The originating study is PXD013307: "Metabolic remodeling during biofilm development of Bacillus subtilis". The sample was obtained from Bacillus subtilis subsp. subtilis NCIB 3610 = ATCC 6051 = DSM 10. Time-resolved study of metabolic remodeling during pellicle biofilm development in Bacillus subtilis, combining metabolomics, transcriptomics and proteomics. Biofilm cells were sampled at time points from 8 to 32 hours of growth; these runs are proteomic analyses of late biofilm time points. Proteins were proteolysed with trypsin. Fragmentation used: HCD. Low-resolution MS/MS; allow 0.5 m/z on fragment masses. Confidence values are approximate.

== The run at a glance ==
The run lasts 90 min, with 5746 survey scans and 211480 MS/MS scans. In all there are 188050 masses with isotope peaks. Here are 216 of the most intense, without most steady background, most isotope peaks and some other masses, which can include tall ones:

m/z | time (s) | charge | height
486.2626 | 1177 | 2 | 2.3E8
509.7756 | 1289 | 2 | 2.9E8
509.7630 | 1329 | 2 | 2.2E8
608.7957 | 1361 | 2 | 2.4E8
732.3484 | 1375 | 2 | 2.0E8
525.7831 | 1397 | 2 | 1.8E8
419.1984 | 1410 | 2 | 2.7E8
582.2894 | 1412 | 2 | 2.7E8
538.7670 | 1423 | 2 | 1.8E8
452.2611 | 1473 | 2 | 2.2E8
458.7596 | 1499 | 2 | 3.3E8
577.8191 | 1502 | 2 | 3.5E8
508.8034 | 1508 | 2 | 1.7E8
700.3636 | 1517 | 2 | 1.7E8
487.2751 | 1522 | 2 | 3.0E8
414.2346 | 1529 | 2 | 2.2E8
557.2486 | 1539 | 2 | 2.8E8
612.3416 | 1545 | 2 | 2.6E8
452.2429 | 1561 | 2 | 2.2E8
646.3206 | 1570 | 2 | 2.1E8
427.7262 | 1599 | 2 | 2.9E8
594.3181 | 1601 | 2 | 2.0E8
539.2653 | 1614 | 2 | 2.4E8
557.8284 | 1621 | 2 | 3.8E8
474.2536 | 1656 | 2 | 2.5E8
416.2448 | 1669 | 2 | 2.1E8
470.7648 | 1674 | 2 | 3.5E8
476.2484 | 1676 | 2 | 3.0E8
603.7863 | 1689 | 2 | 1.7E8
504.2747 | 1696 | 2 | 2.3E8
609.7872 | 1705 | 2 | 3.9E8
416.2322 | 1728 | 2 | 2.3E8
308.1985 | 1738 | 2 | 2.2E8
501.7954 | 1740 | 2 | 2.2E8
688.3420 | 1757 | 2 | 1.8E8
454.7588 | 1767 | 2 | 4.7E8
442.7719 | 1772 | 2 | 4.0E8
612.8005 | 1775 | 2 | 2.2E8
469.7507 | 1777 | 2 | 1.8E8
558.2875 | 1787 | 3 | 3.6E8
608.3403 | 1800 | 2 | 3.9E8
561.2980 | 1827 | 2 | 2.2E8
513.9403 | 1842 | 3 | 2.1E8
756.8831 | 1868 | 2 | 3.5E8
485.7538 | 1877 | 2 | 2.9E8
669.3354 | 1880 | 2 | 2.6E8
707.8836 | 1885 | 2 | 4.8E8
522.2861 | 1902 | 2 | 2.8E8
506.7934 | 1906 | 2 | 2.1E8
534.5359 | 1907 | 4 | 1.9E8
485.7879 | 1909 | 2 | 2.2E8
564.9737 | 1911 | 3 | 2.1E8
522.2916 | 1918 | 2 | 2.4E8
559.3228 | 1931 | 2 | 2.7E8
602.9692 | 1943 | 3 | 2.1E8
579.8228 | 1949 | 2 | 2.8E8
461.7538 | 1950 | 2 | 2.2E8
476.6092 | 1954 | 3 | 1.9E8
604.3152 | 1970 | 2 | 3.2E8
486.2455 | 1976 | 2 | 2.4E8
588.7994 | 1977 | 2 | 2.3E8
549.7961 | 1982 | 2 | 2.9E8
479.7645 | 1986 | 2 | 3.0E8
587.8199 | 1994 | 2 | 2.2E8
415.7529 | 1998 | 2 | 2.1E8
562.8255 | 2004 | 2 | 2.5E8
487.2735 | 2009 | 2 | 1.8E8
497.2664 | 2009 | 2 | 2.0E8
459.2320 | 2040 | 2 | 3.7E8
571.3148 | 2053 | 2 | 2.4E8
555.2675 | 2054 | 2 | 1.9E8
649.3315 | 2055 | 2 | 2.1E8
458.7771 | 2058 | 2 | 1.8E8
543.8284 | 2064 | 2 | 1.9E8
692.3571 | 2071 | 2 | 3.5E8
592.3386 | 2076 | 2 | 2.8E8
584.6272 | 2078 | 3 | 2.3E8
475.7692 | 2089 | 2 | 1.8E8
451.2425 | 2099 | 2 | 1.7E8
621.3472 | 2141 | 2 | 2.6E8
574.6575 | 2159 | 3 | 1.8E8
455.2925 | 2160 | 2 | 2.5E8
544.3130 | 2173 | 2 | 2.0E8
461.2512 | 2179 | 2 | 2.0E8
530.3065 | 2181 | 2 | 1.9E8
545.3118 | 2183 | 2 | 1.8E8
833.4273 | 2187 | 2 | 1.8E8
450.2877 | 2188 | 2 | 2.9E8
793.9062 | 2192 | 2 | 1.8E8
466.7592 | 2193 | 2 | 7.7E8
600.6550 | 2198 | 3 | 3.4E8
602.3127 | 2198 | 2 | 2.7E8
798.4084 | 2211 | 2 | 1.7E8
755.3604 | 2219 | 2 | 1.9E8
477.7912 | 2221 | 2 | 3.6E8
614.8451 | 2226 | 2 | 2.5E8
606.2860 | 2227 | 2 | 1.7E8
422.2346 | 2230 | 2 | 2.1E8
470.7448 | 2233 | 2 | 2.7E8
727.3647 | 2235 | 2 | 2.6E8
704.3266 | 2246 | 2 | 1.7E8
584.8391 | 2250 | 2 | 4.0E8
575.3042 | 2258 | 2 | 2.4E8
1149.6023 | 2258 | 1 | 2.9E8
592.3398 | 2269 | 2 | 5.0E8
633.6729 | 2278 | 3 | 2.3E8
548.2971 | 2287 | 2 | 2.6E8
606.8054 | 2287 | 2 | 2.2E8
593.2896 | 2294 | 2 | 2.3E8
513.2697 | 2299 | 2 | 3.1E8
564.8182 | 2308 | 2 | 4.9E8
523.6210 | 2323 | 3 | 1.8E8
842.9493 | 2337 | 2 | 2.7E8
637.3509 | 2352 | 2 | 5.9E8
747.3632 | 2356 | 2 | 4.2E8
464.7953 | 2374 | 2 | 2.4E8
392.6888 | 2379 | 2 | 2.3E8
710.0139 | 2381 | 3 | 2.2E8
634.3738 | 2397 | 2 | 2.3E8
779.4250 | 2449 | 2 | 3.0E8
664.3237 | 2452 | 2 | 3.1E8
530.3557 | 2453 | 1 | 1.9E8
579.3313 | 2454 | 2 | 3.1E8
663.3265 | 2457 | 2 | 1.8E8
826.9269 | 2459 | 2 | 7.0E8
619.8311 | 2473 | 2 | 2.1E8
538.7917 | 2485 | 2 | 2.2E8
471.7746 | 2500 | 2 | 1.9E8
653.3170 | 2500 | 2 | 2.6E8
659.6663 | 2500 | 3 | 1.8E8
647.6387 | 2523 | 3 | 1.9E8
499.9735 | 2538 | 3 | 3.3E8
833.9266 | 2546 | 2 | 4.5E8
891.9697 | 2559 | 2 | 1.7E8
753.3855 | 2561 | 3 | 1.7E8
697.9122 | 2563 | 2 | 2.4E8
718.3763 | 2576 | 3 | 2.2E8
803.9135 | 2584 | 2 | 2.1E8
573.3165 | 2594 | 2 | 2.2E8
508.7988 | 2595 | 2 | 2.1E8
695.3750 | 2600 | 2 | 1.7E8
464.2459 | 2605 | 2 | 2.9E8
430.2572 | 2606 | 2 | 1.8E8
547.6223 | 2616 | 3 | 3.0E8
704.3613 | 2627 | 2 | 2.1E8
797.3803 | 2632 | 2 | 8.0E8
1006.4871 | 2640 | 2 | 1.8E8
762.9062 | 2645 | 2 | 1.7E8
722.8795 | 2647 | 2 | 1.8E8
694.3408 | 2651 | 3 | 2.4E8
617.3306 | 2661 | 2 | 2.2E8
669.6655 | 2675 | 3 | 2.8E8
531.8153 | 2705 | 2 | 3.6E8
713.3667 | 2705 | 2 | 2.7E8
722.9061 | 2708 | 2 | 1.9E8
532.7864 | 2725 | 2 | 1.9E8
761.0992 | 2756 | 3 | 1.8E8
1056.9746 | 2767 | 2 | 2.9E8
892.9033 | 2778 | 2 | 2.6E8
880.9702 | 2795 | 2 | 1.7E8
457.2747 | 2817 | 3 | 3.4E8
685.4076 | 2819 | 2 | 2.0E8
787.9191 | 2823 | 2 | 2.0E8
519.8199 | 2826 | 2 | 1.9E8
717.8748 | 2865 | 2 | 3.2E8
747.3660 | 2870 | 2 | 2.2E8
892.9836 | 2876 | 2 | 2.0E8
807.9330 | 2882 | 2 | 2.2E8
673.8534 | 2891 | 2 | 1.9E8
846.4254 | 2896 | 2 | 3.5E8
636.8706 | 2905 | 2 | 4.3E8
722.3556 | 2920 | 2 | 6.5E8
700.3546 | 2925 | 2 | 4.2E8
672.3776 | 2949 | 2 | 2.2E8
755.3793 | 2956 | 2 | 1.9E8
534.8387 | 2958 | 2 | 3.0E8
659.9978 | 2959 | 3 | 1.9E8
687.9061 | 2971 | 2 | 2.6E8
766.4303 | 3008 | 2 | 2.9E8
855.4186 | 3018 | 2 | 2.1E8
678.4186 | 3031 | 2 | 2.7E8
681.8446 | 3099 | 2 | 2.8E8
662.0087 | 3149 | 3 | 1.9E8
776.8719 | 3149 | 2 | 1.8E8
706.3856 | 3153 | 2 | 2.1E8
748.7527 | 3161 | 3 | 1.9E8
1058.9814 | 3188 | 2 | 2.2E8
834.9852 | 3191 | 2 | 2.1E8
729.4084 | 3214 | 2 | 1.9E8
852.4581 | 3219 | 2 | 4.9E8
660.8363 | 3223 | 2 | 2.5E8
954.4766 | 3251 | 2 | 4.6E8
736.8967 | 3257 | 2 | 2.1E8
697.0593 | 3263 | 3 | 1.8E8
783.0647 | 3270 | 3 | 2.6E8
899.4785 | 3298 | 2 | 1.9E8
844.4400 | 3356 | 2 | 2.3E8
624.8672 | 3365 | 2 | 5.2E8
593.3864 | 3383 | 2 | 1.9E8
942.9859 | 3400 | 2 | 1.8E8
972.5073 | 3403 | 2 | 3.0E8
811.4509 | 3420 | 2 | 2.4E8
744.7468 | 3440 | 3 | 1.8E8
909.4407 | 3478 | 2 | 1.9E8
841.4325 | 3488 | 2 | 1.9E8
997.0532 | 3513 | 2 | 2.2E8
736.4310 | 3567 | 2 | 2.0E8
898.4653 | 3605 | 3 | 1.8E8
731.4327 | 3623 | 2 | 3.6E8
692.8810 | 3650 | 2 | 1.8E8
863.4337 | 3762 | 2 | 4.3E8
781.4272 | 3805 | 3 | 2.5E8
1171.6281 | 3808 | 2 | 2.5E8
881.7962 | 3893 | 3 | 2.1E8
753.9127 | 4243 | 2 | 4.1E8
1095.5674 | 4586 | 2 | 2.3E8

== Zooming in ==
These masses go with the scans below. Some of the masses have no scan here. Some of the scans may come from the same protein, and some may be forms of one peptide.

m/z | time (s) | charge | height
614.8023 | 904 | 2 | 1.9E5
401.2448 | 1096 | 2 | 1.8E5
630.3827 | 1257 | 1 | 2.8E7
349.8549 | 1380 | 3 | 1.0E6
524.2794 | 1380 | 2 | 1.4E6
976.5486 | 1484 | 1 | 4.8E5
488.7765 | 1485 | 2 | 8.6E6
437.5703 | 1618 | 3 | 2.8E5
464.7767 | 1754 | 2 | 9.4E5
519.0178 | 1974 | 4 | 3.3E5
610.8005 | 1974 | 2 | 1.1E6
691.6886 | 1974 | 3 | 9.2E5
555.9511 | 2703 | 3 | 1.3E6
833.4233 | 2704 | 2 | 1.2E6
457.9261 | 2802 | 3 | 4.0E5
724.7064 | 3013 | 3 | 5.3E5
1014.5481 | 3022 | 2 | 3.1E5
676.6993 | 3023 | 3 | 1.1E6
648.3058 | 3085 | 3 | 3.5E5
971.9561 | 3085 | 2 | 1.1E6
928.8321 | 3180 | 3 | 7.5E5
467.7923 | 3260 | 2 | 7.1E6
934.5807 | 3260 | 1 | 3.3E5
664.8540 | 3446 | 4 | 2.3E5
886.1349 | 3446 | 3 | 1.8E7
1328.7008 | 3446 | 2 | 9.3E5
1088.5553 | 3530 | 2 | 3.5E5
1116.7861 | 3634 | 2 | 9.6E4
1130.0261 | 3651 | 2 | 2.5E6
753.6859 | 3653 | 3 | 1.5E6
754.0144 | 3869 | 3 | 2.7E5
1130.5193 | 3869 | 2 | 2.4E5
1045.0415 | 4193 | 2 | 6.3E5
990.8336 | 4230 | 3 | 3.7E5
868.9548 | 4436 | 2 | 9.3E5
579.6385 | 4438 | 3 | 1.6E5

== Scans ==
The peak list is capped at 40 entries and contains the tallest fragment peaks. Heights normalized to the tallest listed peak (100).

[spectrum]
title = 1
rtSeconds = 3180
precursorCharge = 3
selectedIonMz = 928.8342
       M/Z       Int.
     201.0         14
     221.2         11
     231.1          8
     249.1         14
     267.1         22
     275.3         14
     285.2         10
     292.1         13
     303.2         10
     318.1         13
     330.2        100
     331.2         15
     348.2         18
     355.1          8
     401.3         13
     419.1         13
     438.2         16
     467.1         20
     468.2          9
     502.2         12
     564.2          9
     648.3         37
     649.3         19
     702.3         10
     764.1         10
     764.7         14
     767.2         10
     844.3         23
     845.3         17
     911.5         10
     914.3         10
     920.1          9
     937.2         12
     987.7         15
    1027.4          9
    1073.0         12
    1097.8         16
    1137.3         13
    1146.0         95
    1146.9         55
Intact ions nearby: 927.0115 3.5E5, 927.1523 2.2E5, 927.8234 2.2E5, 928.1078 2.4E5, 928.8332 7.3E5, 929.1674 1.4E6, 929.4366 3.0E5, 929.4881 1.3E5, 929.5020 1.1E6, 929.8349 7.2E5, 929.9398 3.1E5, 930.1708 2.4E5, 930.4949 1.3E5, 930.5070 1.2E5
Peptide: VTFFPGYTYGQFIGAYKPVPIYKK (90%)
Interpreted peaks:
  201.0 b2
  275.3 y2
  330.2 b3-H2O
  348.2 b3
  438.2 y3
  648.3 y5
  764.1 y20+++
  844.3 y7
  1146.0 y20++

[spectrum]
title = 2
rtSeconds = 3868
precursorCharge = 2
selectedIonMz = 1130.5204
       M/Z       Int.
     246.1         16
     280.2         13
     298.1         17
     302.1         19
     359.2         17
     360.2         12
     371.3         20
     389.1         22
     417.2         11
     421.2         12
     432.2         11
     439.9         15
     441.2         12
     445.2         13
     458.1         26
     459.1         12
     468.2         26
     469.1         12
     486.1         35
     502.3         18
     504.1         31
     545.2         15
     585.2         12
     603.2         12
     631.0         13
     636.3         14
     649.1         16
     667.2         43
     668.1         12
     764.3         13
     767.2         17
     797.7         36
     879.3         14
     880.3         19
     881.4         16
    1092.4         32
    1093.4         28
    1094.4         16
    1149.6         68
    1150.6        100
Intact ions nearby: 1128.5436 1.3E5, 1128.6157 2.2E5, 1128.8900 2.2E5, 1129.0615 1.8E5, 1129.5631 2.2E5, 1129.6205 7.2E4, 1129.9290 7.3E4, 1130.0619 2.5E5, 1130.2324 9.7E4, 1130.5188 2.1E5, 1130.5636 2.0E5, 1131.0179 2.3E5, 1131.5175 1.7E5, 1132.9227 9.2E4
Peptide: N(deam)GESDYPVTFGPDIMNYLAR (98%)
Interpreted peaks:
  246.1 y2
  302.1 b3
  359.2 y3
  389.1 b4
  486.1 b5-H2O
  504.1 b5
  636.3 y5
  649.1 b6-H2O or y11++
  667.2 b6
  668.1 b6 M+1
  764.3 b7
  797.7 y14++
  880.3 y7
  1092.4 y9
  1149.6 y10

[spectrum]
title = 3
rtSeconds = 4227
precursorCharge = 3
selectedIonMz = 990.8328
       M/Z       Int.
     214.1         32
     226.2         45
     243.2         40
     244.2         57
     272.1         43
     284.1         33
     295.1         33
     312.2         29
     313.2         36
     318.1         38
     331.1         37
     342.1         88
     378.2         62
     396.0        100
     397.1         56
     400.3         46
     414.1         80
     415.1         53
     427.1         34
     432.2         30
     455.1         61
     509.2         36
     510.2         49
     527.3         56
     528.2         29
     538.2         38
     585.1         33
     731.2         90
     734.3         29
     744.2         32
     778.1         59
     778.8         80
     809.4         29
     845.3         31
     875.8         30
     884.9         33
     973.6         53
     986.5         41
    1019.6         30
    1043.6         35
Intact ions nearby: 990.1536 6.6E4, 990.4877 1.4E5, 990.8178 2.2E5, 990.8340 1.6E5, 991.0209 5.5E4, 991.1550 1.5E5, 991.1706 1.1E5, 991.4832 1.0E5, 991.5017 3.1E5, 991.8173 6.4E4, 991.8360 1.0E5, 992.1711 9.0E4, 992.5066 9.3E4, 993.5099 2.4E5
Peptide: ENSTLPEDITVSLDVIEEELTQDKPR (90%)
Interpreted peaks:
  244.2 b2
  272.1 y2
  331.1 b3
  400.3 y3
  414.1 b4-H2O
  432.2 b4
  527.3 b5-H2O
  734.3 y19+++
  809.4 y21+++
  986.5 y8

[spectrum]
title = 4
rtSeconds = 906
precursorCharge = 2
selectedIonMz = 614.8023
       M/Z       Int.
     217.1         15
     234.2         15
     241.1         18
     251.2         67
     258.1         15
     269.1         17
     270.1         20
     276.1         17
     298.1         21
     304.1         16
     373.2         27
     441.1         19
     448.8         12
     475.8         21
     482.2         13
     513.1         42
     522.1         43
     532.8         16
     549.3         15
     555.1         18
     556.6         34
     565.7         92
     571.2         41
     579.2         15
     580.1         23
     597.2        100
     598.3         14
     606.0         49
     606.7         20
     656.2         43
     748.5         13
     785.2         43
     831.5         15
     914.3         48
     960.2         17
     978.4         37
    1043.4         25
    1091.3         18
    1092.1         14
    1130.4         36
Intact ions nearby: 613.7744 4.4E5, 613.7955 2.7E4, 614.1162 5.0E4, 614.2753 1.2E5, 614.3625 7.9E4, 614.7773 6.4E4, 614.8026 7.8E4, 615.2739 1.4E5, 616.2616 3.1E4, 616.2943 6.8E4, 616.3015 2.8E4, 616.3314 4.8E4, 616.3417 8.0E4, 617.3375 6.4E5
Peptide: IHTEHEAYTK (90%)
Interpreted peaks:
  251.2 b2
  482.2 y4
  606.0 precursor-H2O++
  748.5 y6
  978.4 y8

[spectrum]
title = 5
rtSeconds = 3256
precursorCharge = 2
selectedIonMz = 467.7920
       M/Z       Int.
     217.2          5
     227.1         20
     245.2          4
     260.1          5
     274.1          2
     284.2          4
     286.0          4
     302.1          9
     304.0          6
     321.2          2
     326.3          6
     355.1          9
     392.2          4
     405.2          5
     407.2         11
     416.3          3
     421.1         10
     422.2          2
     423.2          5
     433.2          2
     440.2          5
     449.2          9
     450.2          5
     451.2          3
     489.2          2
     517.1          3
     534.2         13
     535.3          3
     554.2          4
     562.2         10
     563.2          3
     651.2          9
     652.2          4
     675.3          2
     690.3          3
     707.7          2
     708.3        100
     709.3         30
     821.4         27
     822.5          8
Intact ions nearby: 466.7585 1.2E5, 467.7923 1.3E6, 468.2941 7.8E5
Peptide: LLGPFFLK (99%)
Interpreted peaks:
  227.1 b2
  260.1 y2
  284.2 b3
  326.3 y5++
  355.1 y6++
  407.2 y3
  554.2 y4
  651.2 y5
  652.2 y5 M+1
  675.3 b6
  690.3 y6-H2O
  708.3 y6
  709.3 y6 M+1
  821.4 y7
  822.5 y7 M+1

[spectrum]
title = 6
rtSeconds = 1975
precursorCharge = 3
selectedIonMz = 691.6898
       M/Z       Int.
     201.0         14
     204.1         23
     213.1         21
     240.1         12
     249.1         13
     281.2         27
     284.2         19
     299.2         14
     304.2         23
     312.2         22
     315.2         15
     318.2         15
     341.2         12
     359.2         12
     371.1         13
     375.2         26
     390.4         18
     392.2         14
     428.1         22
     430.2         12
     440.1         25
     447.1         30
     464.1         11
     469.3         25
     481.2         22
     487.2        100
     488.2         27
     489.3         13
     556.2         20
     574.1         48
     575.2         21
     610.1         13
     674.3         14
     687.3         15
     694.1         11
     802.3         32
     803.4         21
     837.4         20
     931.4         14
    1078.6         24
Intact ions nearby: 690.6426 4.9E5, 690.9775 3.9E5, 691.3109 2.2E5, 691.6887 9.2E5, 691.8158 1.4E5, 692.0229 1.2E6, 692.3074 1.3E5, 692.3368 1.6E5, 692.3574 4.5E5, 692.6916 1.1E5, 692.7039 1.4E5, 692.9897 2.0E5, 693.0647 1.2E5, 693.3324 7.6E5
Peptide: GKLEKPDVQFEDISPGEGK (99%)
Interpreted peaks:
  204.1 y2
  281.2 b3-H2O
  299.2 b3
  315.2 y3-H2O
  428.1 b4
  487.2 y5
  488.2 y5 M+1
  556.2 b5 or y6-H2O
  574.1 y6
  575.2 y6 M+1
  687.3 y7
  694.1 b12++
  802.3 y8
  803.4 y8 M+1
  931.4 y9
  1078.6 y10

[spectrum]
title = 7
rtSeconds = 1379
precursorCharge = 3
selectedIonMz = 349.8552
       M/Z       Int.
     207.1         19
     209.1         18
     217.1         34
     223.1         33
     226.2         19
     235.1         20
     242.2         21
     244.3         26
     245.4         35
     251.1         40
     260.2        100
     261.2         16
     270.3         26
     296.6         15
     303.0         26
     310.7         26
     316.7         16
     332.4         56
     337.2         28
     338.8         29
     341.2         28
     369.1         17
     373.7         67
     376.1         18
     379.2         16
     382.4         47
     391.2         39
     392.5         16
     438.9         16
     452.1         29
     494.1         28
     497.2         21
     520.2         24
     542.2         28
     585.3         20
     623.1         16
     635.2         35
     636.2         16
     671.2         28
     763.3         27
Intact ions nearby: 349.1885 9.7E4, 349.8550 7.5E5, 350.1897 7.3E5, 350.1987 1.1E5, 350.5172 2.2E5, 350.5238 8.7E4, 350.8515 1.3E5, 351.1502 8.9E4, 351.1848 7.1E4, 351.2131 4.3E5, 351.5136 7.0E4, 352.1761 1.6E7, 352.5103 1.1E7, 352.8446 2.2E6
Peptide: NGIKDEMIK (99%)
Interpreted peaks:
  207.1 b4++
  242.2 y2-H2O
  260.2 y2
  382.4 y6++
  391.2 y3
  438.9 y7++
  520.2 y4
  635.2 y5
  636.2 y5 M+1
  763.3 y6

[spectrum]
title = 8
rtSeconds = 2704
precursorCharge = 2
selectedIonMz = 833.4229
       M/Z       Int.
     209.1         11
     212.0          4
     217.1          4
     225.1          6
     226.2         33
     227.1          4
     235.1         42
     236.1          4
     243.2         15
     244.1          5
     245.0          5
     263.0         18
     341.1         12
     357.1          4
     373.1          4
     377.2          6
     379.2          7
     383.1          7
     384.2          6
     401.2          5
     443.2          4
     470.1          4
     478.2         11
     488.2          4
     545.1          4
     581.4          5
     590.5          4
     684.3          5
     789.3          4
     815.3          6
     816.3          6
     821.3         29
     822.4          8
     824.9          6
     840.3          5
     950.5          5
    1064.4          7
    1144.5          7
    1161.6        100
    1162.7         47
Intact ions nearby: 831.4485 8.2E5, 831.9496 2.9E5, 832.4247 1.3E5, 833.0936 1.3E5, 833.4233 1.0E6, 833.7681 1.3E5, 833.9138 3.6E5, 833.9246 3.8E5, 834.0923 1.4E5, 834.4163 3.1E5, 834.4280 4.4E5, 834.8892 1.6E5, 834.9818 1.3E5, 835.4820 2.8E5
Peptide: DFNKPNEPFVVFGR (99%)
Interpreted peaks:
  235.1 a2
  245.0 b2-H2O
  263.0 b2
  377.2 b3
  379.2 y3
  478.2 y4
  488.2 b4-NH3
  581.4 y10++
  821.3 y7
  822.4 y7 M+1
  950.5 y8
  1064.4 y9
  1144.5 y10-NH3
  1161.6 y10
  1162.7 y10 M+1

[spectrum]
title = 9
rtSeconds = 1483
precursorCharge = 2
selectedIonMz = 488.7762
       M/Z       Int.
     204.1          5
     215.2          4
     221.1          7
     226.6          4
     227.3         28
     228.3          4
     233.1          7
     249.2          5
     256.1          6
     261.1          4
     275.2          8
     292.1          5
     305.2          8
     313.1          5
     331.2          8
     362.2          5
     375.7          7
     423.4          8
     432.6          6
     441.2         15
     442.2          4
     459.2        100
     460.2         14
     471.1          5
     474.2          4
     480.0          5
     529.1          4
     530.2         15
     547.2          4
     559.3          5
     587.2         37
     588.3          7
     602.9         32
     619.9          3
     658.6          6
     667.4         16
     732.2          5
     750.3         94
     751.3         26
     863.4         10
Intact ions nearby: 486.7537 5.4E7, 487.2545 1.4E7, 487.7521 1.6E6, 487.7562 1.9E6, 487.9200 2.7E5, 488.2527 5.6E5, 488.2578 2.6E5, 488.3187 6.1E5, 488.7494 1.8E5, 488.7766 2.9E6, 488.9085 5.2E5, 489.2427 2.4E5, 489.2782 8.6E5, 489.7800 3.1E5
Peptide: IIYGAPGTGK (99%)
Interpreted peaks:
  204.1 y2
  227.3 b2
  305.2 y3
  375.7 y8++
  423.4 y9-H2O++
  441.2 y5-H2O
  459.2 y5
  460.2 y5 M+1
  530.2 y6
  587.2 y7
  588.3 y7 M+1
  732.2 y8-H2O
  750.3 y8
  751.3 y8 M+1
  863.4 y9

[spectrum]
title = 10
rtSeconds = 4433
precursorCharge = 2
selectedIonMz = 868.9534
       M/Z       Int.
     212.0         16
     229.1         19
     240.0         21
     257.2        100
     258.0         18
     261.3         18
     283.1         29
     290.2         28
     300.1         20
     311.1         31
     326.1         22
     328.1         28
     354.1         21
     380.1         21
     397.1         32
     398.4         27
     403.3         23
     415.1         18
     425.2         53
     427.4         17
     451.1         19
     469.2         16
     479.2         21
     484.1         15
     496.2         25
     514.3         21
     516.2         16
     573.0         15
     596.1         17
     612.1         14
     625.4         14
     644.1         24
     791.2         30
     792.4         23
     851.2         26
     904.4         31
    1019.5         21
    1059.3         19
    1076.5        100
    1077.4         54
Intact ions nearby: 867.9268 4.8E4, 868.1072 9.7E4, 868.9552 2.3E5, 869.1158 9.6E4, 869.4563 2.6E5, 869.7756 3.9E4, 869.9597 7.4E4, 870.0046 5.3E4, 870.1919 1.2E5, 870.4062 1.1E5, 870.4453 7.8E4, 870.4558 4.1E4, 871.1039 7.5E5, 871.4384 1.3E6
Peptide: ANAASVFGDIFQLLDR (99%)
Interpreted peaks:
  229.1 a3
  240.0 b3-NH3
  257.2 b3
  290.2 y2
  300.1 a4
  311.1 b4-NH3
  328.1 b4
  397.1 b5-H2O
  403.3 y3
  415.1 b5
  496.2 b6-H2O
  514.3 b6
  516.2 y4
  791.2 y6
  904.4 y7
  1019.5 y8
  1076.5 y9
  1077.4 y9 M+1

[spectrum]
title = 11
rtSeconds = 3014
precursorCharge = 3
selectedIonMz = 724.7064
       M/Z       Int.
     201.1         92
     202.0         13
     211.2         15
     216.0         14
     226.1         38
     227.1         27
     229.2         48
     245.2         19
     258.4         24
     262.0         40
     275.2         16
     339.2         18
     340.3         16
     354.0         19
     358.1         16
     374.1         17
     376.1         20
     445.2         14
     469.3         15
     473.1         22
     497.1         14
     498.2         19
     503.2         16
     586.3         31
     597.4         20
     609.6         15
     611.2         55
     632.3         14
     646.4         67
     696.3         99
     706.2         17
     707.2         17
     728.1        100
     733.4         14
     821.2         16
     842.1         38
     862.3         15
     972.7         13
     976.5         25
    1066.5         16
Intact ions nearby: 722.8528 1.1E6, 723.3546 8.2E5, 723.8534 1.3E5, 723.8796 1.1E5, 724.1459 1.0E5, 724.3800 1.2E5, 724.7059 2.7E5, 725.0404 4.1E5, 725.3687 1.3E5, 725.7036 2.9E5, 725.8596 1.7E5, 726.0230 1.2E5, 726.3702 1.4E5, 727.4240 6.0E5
Peptide: DIFNPMPAGKDQLLEDIQK (90%)
Interpreted peaks:
  201.1 a2
  211.2 b2-H2O
  229.2 b2
  275.2 y2
  358.1 b3-H2O
  376.1 b3
  473.1 b4-NH3
  503.2 y4
  632.3 y5
  728.1 y13++
  842.1 y15++
  972.7 y17++

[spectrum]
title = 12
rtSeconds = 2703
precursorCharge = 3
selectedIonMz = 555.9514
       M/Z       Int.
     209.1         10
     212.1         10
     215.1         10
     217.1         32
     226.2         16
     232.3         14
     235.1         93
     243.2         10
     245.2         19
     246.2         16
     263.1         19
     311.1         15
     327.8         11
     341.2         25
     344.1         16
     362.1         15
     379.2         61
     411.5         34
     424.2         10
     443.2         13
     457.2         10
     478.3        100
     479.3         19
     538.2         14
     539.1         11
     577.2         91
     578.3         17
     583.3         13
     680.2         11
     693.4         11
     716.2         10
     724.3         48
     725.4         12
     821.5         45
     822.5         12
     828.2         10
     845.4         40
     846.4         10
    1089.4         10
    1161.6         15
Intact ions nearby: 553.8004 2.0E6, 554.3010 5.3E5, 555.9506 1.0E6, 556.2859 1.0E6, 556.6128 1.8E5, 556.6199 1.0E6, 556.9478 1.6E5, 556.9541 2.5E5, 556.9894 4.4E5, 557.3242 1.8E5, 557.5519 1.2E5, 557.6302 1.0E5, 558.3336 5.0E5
The same neutral mass as scan 8, at another charge and at about the same time. The peaks in common include scan 8's b2, y3, y4, y7 and y10.
Peptide: DFNKPNEPFVVFGR (99%)
Interpreted peaks:
  215.1 y2-NH3
  232.3 y2
  235.1 a2
  245.2 b2-H2O
  263.1 b2
  362.1 y3-NH3
  379.2 y3
  411.5 y7++
  478.3 y4
  479.3 y4 M+1
  577.2 y5
  578.3 y5 M+1
  693.4 y12-H2O++
  724.3 y6
  725.4 y6 M+1
  821.5 y7
  822.5 y7 M+1
  845.4 b7
  846.4 b7 M+1
  1089.4 b9
  1161.6 y10

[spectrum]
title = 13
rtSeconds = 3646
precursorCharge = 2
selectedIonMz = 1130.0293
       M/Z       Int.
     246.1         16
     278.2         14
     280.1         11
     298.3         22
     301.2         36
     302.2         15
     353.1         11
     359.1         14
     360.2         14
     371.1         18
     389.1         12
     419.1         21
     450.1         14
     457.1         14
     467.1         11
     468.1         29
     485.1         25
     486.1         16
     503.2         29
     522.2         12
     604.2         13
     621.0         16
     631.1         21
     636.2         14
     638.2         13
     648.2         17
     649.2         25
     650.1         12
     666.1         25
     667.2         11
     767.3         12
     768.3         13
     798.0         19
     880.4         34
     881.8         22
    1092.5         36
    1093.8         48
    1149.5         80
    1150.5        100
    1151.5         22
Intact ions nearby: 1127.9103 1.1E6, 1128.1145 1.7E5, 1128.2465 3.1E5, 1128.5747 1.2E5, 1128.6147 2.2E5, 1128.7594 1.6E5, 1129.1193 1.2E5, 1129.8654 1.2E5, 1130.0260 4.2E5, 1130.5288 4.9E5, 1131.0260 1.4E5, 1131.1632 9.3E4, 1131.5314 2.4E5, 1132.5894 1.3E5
Compared with scan 2, the neutral mass is about 0.98 Da lighter. Shared peaks include that scan's y2, y3, y5, y7, y9 and y10.
Peptide: NGESDYPVTFGPDIMNYLAR (99%)
Interpreted peaks:
  246.1 y2
  301.2 b3
  359.1 y3
  371.1 b4-NH3
  485.1 b5-H2O
  503.2 b5
  522.2 y4
  636.2 y5
  638.2 a6
  648.2 b6-H2O
  649.2 b6-NH3
  650.1 b6-NH3 M+1
  666.1 b6
  667.2 b6 M+1
  767.3 y6
  880.4 y7
  1092.5 y9
  1149.5 y10
  1150.5 b11-NH3
  1151.5 b11-NH3 M+1

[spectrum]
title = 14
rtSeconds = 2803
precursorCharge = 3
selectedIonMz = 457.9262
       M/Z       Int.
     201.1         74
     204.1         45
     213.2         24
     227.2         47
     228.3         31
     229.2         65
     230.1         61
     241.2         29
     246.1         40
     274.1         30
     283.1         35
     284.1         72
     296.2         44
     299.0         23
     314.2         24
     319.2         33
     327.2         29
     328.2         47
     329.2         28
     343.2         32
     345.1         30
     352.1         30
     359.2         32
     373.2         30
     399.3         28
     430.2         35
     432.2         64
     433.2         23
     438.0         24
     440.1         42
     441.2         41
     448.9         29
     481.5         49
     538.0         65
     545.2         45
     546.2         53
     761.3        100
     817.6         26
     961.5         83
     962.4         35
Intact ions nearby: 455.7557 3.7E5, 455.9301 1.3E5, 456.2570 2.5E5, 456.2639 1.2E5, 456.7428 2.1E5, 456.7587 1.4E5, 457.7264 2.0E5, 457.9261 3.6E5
Peptide: ALILSLSQFDHK (99%)
Interpreted peaks:
  284.1 y2
  359.2 y9+++
  399.3 y3
  438.0 y7++
  481.5 y8++
  538.0 y9++
  545.2 b10++
  546.2 y4
  761.3 y6
  961.5 y8
  962.4 y8 M+1

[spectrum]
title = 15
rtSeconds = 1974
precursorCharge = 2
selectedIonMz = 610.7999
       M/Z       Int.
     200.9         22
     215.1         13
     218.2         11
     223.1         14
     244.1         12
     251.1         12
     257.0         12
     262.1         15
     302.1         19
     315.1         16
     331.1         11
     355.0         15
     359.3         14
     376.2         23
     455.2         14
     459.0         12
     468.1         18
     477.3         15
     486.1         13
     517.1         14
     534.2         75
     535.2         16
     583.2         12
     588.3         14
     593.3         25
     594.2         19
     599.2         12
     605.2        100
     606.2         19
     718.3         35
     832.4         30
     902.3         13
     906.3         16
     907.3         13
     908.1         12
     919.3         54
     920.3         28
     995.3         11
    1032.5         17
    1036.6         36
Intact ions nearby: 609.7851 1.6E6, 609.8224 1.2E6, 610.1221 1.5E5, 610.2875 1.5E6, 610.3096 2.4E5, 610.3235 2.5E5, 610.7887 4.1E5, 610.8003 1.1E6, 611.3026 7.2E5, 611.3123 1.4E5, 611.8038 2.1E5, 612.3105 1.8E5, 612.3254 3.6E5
Peptide: GMLSNLAGTNDK (99%)
Interpreted peaks:
  244.1 y2-H2O
  262.1 y2
  302.1 b3
  376.2 y3
  477.3 y4
  486.1 b5-NH3
  534.2 y5
  535.2 y5 M+1
  588.3 y6-NH3 or a6
  605.2 y6
  606.2 y6 M+1
  718.3 y7
  832.4 y8
  919.3 y9
  920.3 y9 M+1
  1032.5 y10

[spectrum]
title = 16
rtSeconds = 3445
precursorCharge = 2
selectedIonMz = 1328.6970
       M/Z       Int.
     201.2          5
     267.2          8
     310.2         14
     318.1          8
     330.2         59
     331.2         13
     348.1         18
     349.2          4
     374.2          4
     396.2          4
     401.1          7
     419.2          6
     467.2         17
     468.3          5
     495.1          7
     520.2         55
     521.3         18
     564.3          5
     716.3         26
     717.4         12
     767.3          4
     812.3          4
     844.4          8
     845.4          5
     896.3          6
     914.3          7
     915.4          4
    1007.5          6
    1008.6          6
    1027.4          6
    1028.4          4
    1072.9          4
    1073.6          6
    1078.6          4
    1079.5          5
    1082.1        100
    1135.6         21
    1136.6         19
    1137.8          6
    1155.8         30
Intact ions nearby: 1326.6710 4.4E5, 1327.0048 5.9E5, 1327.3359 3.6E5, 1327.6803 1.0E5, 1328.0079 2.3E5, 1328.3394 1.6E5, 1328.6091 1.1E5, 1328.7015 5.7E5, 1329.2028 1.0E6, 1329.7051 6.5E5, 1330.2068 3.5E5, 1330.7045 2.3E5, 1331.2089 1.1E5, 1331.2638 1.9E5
Relative to scan 1, the neutral mass is about 128.10 Da lighter. Recurring here: scan 1's b3. Shifted by that mass: scan 1's y3 to 310.2 (y2 here), y5 to 520.2 (y4 here), y7 to 716.3 (y6 here).
Peptide: VTFFPGYTYGQFIGAYKPVPIYK (99%)
Interpreted peaks:
  310.2 y2
  330.2 b3-H2O
  348.1 b3
  467.2 a4
  495.1 b4
  520.2 y4
  521.3 y4 M+1
  564.3 a5
  716.3 y6
  717.4 y6 M+1
  812.3 b7
  844.4 y7
  845.4 y7 M+1
  896.3 b8-NH3
  1007.5 y8
  1078.6 y9
  1135.6 y10
  1136.6 y10 M+1

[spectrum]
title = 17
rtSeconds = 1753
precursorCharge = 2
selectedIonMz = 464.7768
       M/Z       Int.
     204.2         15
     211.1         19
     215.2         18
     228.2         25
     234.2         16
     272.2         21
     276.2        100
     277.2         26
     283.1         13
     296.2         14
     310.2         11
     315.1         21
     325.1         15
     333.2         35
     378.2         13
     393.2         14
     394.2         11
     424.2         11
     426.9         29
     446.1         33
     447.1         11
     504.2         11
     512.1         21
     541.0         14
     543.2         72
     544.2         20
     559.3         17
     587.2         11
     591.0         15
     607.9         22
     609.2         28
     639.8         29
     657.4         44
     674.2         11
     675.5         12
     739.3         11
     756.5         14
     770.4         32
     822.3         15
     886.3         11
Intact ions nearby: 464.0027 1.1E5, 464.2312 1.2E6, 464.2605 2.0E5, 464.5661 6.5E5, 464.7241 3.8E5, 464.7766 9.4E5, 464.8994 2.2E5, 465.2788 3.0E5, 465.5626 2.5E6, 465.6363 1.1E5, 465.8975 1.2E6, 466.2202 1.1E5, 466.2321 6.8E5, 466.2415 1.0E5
Peptide: SALNPIVSK (99%)
Interpreted peaks:
  234.2 y2
  272.2 b3
  315.1 y3-H2O
  333.2 y3
  446.1 y4
  447.1 y4 M+1
  543.2 y5
  544.2 y5 M+1
  657.4 y6
  770.4 y7

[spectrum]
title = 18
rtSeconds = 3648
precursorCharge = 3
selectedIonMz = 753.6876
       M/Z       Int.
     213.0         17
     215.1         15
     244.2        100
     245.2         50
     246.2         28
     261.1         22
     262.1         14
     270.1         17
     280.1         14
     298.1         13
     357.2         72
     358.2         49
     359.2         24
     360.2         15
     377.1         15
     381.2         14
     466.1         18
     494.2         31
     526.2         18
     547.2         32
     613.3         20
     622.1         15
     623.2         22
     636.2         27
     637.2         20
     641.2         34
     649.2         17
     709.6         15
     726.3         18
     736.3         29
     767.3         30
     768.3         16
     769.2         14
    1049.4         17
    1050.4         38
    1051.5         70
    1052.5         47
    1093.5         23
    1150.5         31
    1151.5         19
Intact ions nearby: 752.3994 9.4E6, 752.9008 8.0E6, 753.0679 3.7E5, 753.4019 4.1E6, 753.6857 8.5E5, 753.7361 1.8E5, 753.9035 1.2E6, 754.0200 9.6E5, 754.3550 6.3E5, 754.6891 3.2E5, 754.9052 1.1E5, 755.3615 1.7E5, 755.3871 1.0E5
Peptide: NGESDYPVTFGPDIMNYLAR (90%)
Interpreted peaks:
  636.2 y5
  649.2 b6-NH3 or y11++
  767.3 y6
  768.3 y6 M+1

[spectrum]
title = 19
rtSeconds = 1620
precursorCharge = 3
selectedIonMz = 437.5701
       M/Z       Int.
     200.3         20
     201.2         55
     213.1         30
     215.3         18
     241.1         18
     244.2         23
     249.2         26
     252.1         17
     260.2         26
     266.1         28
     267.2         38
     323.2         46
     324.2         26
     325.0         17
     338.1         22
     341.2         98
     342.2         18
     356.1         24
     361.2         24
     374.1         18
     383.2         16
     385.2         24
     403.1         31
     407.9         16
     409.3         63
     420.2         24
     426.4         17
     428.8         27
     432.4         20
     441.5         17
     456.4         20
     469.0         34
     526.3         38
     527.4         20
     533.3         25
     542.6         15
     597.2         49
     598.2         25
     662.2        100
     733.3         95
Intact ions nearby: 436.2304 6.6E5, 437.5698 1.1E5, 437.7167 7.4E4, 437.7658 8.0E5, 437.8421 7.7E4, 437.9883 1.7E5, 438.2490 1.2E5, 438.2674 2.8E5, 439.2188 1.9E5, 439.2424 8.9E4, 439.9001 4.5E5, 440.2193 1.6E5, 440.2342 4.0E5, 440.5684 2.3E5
Peptide: NIEEDLAGKPPK (98%)
Interpreted peaks:
  244.2 y2
  323.2 y3-H2O
  341.2 y3
  526.3 y5
  542.6 y10++
  597.2 y6
  598.2 y6 M+1

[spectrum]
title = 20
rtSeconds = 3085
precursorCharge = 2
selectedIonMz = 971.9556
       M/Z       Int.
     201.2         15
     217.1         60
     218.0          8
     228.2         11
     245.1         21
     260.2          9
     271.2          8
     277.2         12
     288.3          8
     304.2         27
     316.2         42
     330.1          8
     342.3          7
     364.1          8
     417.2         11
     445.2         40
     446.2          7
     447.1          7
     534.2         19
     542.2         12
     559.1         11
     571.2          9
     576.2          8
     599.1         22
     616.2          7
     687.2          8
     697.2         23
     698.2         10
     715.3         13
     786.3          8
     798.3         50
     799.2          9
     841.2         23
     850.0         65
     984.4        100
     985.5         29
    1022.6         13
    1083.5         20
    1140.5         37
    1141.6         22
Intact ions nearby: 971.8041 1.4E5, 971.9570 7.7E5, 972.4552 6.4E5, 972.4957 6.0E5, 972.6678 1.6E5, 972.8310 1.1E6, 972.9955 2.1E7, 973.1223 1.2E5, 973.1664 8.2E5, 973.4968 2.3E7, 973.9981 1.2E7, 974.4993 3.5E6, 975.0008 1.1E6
Peptide: MIPAFENGVWTYTEER (99%)
Interpreted peaks:
  217.1 a2
  245.1 b2
  304.2 y2
  342.3 b3
  534.2 y4
  542.2 b5-H2O or y8++
  571.2 y9++
  697.2 y5
  698.2 y5 M+1
  786.3 b7-NH3
  798.3 y6
  799.2 y6 M+1
  850.0 y14++
  984.4 y7
  985.5 y7 M+1
  1083.5 y8
  1140.5 y9
  1141.6 y9 M+1

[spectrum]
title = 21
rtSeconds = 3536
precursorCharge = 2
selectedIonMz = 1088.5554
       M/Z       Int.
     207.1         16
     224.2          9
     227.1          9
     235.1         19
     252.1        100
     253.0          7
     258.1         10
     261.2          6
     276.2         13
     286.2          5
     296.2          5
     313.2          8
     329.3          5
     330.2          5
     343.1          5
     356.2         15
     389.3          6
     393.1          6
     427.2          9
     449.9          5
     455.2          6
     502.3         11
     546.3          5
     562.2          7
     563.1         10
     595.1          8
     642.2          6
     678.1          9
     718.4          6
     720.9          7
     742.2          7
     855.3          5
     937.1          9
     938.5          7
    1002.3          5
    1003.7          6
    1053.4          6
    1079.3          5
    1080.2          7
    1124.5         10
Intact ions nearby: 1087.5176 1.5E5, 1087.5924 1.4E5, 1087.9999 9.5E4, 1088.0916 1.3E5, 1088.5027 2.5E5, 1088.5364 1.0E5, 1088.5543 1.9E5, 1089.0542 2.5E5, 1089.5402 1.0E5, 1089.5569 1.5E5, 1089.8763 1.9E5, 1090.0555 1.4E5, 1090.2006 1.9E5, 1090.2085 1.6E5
Peptide: HNPTIDFLNASTFSELIEK (99%)
Interpreted peaks:
  224.2 a2
  235.1 b2-NH3
  252.1 b2
  258.1 y2-H2O
  276.2 y2
  389.3 y3
  502.3 y4
  546.3 b5-NH3
  563.1 b5
  678.1 b6
  718.4 y6
  938.5 b8
  1053.4 y9
  1124.5 y10

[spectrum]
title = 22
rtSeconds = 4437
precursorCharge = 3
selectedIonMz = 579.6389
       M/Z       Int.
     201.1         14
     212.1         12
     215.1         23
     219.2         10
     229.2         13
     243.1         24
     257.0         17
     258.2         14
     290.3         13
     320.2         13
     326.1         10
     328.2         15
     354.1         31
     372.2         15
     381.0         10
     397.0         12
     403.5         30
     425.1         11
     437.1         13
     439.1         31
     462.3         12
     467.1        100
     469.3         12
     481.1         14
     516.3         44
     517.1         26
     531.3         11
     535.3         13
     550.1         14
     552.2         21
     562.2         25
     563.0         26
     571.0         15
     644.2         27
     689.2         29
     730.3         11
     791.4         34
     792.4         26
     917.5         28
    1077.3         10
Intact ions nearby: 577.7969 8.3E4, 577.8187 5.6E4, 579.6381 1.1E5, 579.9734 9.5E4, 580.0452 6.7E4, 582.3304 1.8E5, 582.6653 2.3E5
The same neutral mass as scan 10, in a different charge state and at about the same time. Recurring here: that scan's b3, b4, y2, y4 and y6.
Peptide: ANAASVFGDIFQLLDR (90%)
Interpreted peaks:
  229.2 a3
  257.0 b3
  290.3 y2
  328.2 b4
  516.3 y4
  644.2 y5
  791.4 y6

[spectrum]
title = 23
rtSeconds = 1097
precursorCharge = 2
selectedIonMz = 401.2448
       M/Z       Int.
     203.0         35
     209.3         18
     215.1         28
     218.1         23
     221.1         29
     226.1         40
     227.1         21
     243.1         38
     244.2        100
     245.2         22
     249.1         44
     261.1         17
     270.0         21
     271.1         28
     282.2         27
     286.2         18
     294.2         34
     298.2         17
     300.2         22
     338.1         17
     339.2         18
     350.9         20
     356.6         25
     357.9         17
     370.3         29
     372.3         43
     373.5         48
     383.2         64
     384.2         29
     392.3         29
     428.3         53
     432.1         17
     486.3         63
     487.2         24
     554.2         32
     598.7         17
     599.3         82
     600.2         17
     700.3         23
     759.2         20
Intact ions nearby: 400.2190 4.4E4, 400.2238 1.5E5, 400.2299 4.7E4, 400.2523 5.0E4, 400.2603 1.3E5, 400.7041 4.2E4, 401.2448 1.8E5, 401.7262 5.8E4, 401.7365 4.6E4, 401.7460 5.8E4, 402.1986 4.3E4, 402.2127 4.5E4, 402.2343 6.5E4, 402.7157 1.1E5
Peptide: unidentified

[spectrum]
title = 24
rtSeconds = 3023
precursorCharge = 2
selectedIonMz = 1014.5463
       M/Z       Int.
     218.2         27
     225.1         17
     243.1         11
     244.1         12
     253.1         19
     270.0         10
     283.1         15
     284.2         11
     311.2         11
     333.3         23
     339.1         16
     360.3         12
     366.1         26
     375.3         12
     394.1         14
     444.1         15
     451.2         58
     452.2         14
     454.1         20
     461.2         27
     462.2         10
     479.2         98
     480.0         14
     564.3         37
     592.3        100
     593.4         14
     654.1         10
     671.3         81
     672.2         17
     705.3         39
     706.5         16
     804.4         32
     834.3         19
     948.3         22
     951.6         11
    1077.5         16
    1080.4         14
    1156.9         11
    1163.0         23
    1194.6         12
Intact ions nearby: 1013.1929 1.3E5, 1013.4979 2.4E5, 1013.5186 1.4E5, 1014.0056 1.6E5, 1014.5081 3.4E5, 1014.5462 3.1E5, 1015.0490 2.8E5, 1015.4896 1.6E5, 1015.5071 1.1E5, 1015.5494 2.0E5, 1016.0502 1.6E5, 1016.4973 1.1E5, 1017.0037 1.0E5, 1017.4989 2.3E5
Peptide: LIDHIIVFENYPLQDAK (99%)
Interpreted peaks:
  444.1 y4-NH3
  451.2 a4
  461.2 b4-H2O or y4
  479.2 b4
  480.0 b4 M+1
  564.3 a5
  592.3 b5
  593.4 b5 M+1
  671.3 y6
  672.2 y6 M+1
  705.3 b6
  706.5 b6 M+1
  804.4 b7
  834.3 y7
  948.3 y8
  951.6 b8
  1077.5 y9
  1080.4 b9
  1194.6 b10

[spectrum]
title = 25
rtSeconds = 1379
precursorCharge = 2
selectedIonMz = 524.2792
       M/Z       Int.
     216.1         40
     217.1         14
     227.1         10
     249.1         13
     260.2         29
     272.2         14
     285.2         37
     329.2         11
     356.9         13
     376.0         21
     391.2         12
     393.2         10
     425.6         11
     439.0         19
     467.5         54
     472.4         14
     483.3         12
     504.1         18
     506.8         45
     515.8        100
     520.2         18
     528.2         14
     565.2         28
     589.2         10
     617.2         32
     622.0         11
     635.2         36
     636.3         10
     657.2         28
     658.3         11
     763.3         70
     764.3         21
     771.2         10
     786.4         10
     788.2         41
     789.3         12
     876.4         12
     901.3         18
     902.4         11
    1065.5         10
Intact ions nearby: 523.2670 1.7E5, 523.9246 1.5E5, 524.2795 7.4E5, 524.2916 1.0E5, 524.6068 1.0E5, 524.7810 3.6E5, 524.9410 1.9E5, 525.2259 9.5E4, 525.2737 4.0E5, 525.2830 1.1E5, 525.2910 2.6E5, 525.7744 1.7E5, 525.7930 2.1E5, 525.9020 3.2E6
The same neutral mass as scan 7, in a different charge state and at about the same time. Shared peaks include scan 7's y2, y3, y4, y5 and y6.
Peptide: NGIKDEMIK (99%)
Interpreted peaks:
  260.2 y2
  285.2 b3
  329.2 b6++
  391.2 y3
  467.5 y8++
  520.2 y4
  528.2 b5
  635.2 y5
  636.3 y5 M+1
  657.2 b6
  658.3 b6 M+1
  763.3 y6
  764.3 y6 M+1
  771.2 b7-NH3
  788.2 b7
  789.3 b7 M+1
  876.4 y7
  901.3 b8
  902.4 b8 M+1

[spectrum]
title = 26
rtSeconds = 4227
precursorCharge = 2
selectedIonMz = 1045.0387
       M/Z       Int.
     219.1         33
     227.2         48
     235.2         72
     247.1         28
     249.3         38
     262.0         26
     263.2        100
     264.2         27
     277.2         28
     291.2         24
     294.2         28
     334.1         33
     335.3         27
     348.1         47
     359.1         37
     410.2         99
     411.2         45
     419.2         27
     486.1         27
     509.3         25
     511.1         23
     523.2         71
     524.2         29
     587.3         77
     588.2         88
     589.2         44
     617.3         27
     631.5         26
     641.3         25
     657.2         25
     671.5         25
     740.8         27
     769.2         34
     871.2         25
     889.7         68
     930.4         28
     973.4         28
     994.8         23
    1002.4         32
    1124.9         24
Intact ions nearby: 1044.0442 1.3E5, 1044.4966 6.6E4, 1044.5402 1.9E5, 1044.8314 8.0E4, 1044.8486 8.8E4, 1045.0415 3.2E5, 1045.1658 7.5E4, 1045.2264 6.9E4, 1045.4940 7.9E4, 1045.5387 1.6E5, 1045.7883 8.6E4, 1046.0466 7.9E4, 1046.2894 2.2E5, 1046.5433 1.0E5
Peptide: no peptide assigned

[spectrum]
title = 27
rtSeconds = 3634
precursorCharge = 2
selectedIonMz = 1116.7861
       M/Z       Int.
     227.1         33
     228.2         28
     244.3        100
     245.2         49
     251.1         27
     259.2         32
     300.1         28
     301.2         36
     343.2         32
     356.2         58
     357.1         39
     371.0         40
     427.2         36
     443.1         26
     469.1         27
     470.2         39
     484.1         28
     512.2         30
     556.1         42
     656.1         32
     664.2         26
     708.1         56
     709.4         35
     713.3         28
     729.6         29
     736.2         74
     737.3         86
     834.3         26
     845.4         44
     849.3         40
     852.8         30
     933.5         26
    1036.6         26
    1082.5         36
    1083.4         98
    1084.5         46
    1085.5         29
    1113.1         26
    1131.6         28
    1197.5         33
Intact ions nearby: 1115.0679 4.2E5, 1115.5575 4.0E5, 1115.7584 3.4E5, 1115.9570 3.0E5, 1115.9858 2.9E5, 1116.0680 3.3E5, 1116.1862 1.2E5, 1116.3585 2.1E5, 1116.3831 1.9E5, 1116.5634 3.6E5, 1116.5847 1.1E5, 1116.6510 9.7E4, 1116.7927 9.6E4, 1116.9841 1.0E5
Peptide: no reliable match

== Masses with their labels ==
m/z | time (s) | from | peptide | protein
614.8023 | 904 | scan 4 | IHTEHEAYTK | yhfW
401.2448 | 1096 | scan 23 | unlabelled | -
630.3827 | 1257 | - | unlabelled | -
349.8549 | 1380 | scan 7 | NGIKDEMIK | ydiS
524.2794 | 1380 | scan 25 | NGIKDEMIK | ydiS
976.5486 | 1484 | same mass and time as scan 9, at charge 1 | IIYGAPGTGK | ydiS
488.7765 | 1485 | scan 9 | IIYGAPGTGK | ydiS
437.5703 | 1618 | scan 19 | NIEEDLAGKPPK | yerO
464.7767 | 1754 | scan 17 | SALNPIVSK | yerO
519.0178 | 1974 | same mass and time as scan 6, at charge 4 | GKLEKPDVQFEDISPGEGK | yhfW
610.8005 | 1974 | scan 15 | GMLSNLAGTNDK | yerO
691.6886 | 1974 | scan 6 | GKLEKPDVQFEDISPGEGK | yhfW
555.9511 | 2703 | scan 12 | DFNKPNEPFVVFGR | satA
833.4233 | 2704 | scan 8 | DFNKPNEPFVVFGR | satA
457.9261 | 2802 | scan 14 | ALILSLSQFDHK | yerO
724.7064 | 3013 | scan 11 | DIFNPMPAGKDQLLEDIQK | yerO
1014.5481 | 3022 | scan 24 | LIDHIIVFENYPLQDAK | srfAC
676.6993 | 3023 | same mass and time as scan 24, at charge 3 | LIDHIIVFENYPLQDAK | srfAC
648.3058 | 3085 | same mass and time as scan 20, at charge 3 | MIPAFENGVWTYTEER | satA
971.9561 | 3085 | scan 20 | MIPAFENGVWTYTEER | satA
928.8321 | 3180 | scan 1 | VTFFPGYTYGQFIGAYKPVPIYKK | ydiS
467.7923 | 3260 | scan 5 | LLGPFFLK | ydiS
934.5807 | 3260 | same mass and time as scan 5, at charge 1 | LLGPFFLK | ydiS
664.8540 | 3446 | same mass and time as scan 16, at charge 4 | VTFFPGYTYGQFIGAYKPVPIYK | ydiS
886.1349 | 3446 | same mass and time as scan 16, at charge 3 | VTFFPGYTYGQFIGAYKPVPIYK | ydiS
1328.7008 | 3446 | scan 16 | VTFFPGYTYGQFIGAYKPVPIYK | ydiS
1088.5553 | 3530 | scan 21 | HNPTIDFLNASTFSELIEK | ydiS
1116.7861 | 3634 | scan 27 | unlabelled | -
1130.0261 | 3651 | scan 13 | NGESDYPVTFGPDIMNYLAR | ydiS
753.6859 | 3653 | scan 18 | NGESDYPVTFGPDIMNYLAR | ydiS
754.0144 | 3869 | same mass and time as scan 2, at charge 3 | N(deam)GESDYPVTFGPDIMNYLAR | ydiS
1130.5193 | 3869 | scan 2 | N(deam)GESDYPVTFGPDIMNYLAR | ydiS
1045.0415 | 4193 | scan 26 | unlabelled | -
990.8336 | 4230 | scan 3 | ENSTLPEDITVSLDVIEEELTQDKPR | yerO
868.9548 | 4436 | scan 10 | ANAASVFGDIFQLLDR | ydiS
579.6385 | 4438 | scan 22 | ANAASVFGDIFQLLDR | ydiS

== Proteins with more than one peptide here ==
- Scans 1, 2, 5, 7, 9, 10, 13, 16, 18, 21, 22 and 25: 8 peptides of Type II restriction enzyme BsuMI component YdiS (ydiS, O34885). These scans cover residues 35-44, 66-89, 146-161, 164-192, 273-280 and 305-323 of its 343 residues.
- Scans 3, 11, 14, 15, 17 and 19: 6 peptides of Uncharacterized HTH-type transcriptional regulator YerO (yerO, O31500). These scans cover residues 68-79, 195-222, 225-250, 256-267 and 274-285 of its 289 residues.
- Scans 4 and 6: 2 peptides of Putative Rieske 2Fe-2S iron-sulfur protein YhfW (yhfW, O07622). These scans cover residues 143-152 and 419-437 of its 509 residues.
- Scans 8, 12 and 20: 2 peptides of Streptothricin acetyltransferase A (satA, P37506). These scans cover residues 12-41 of its 173 residues.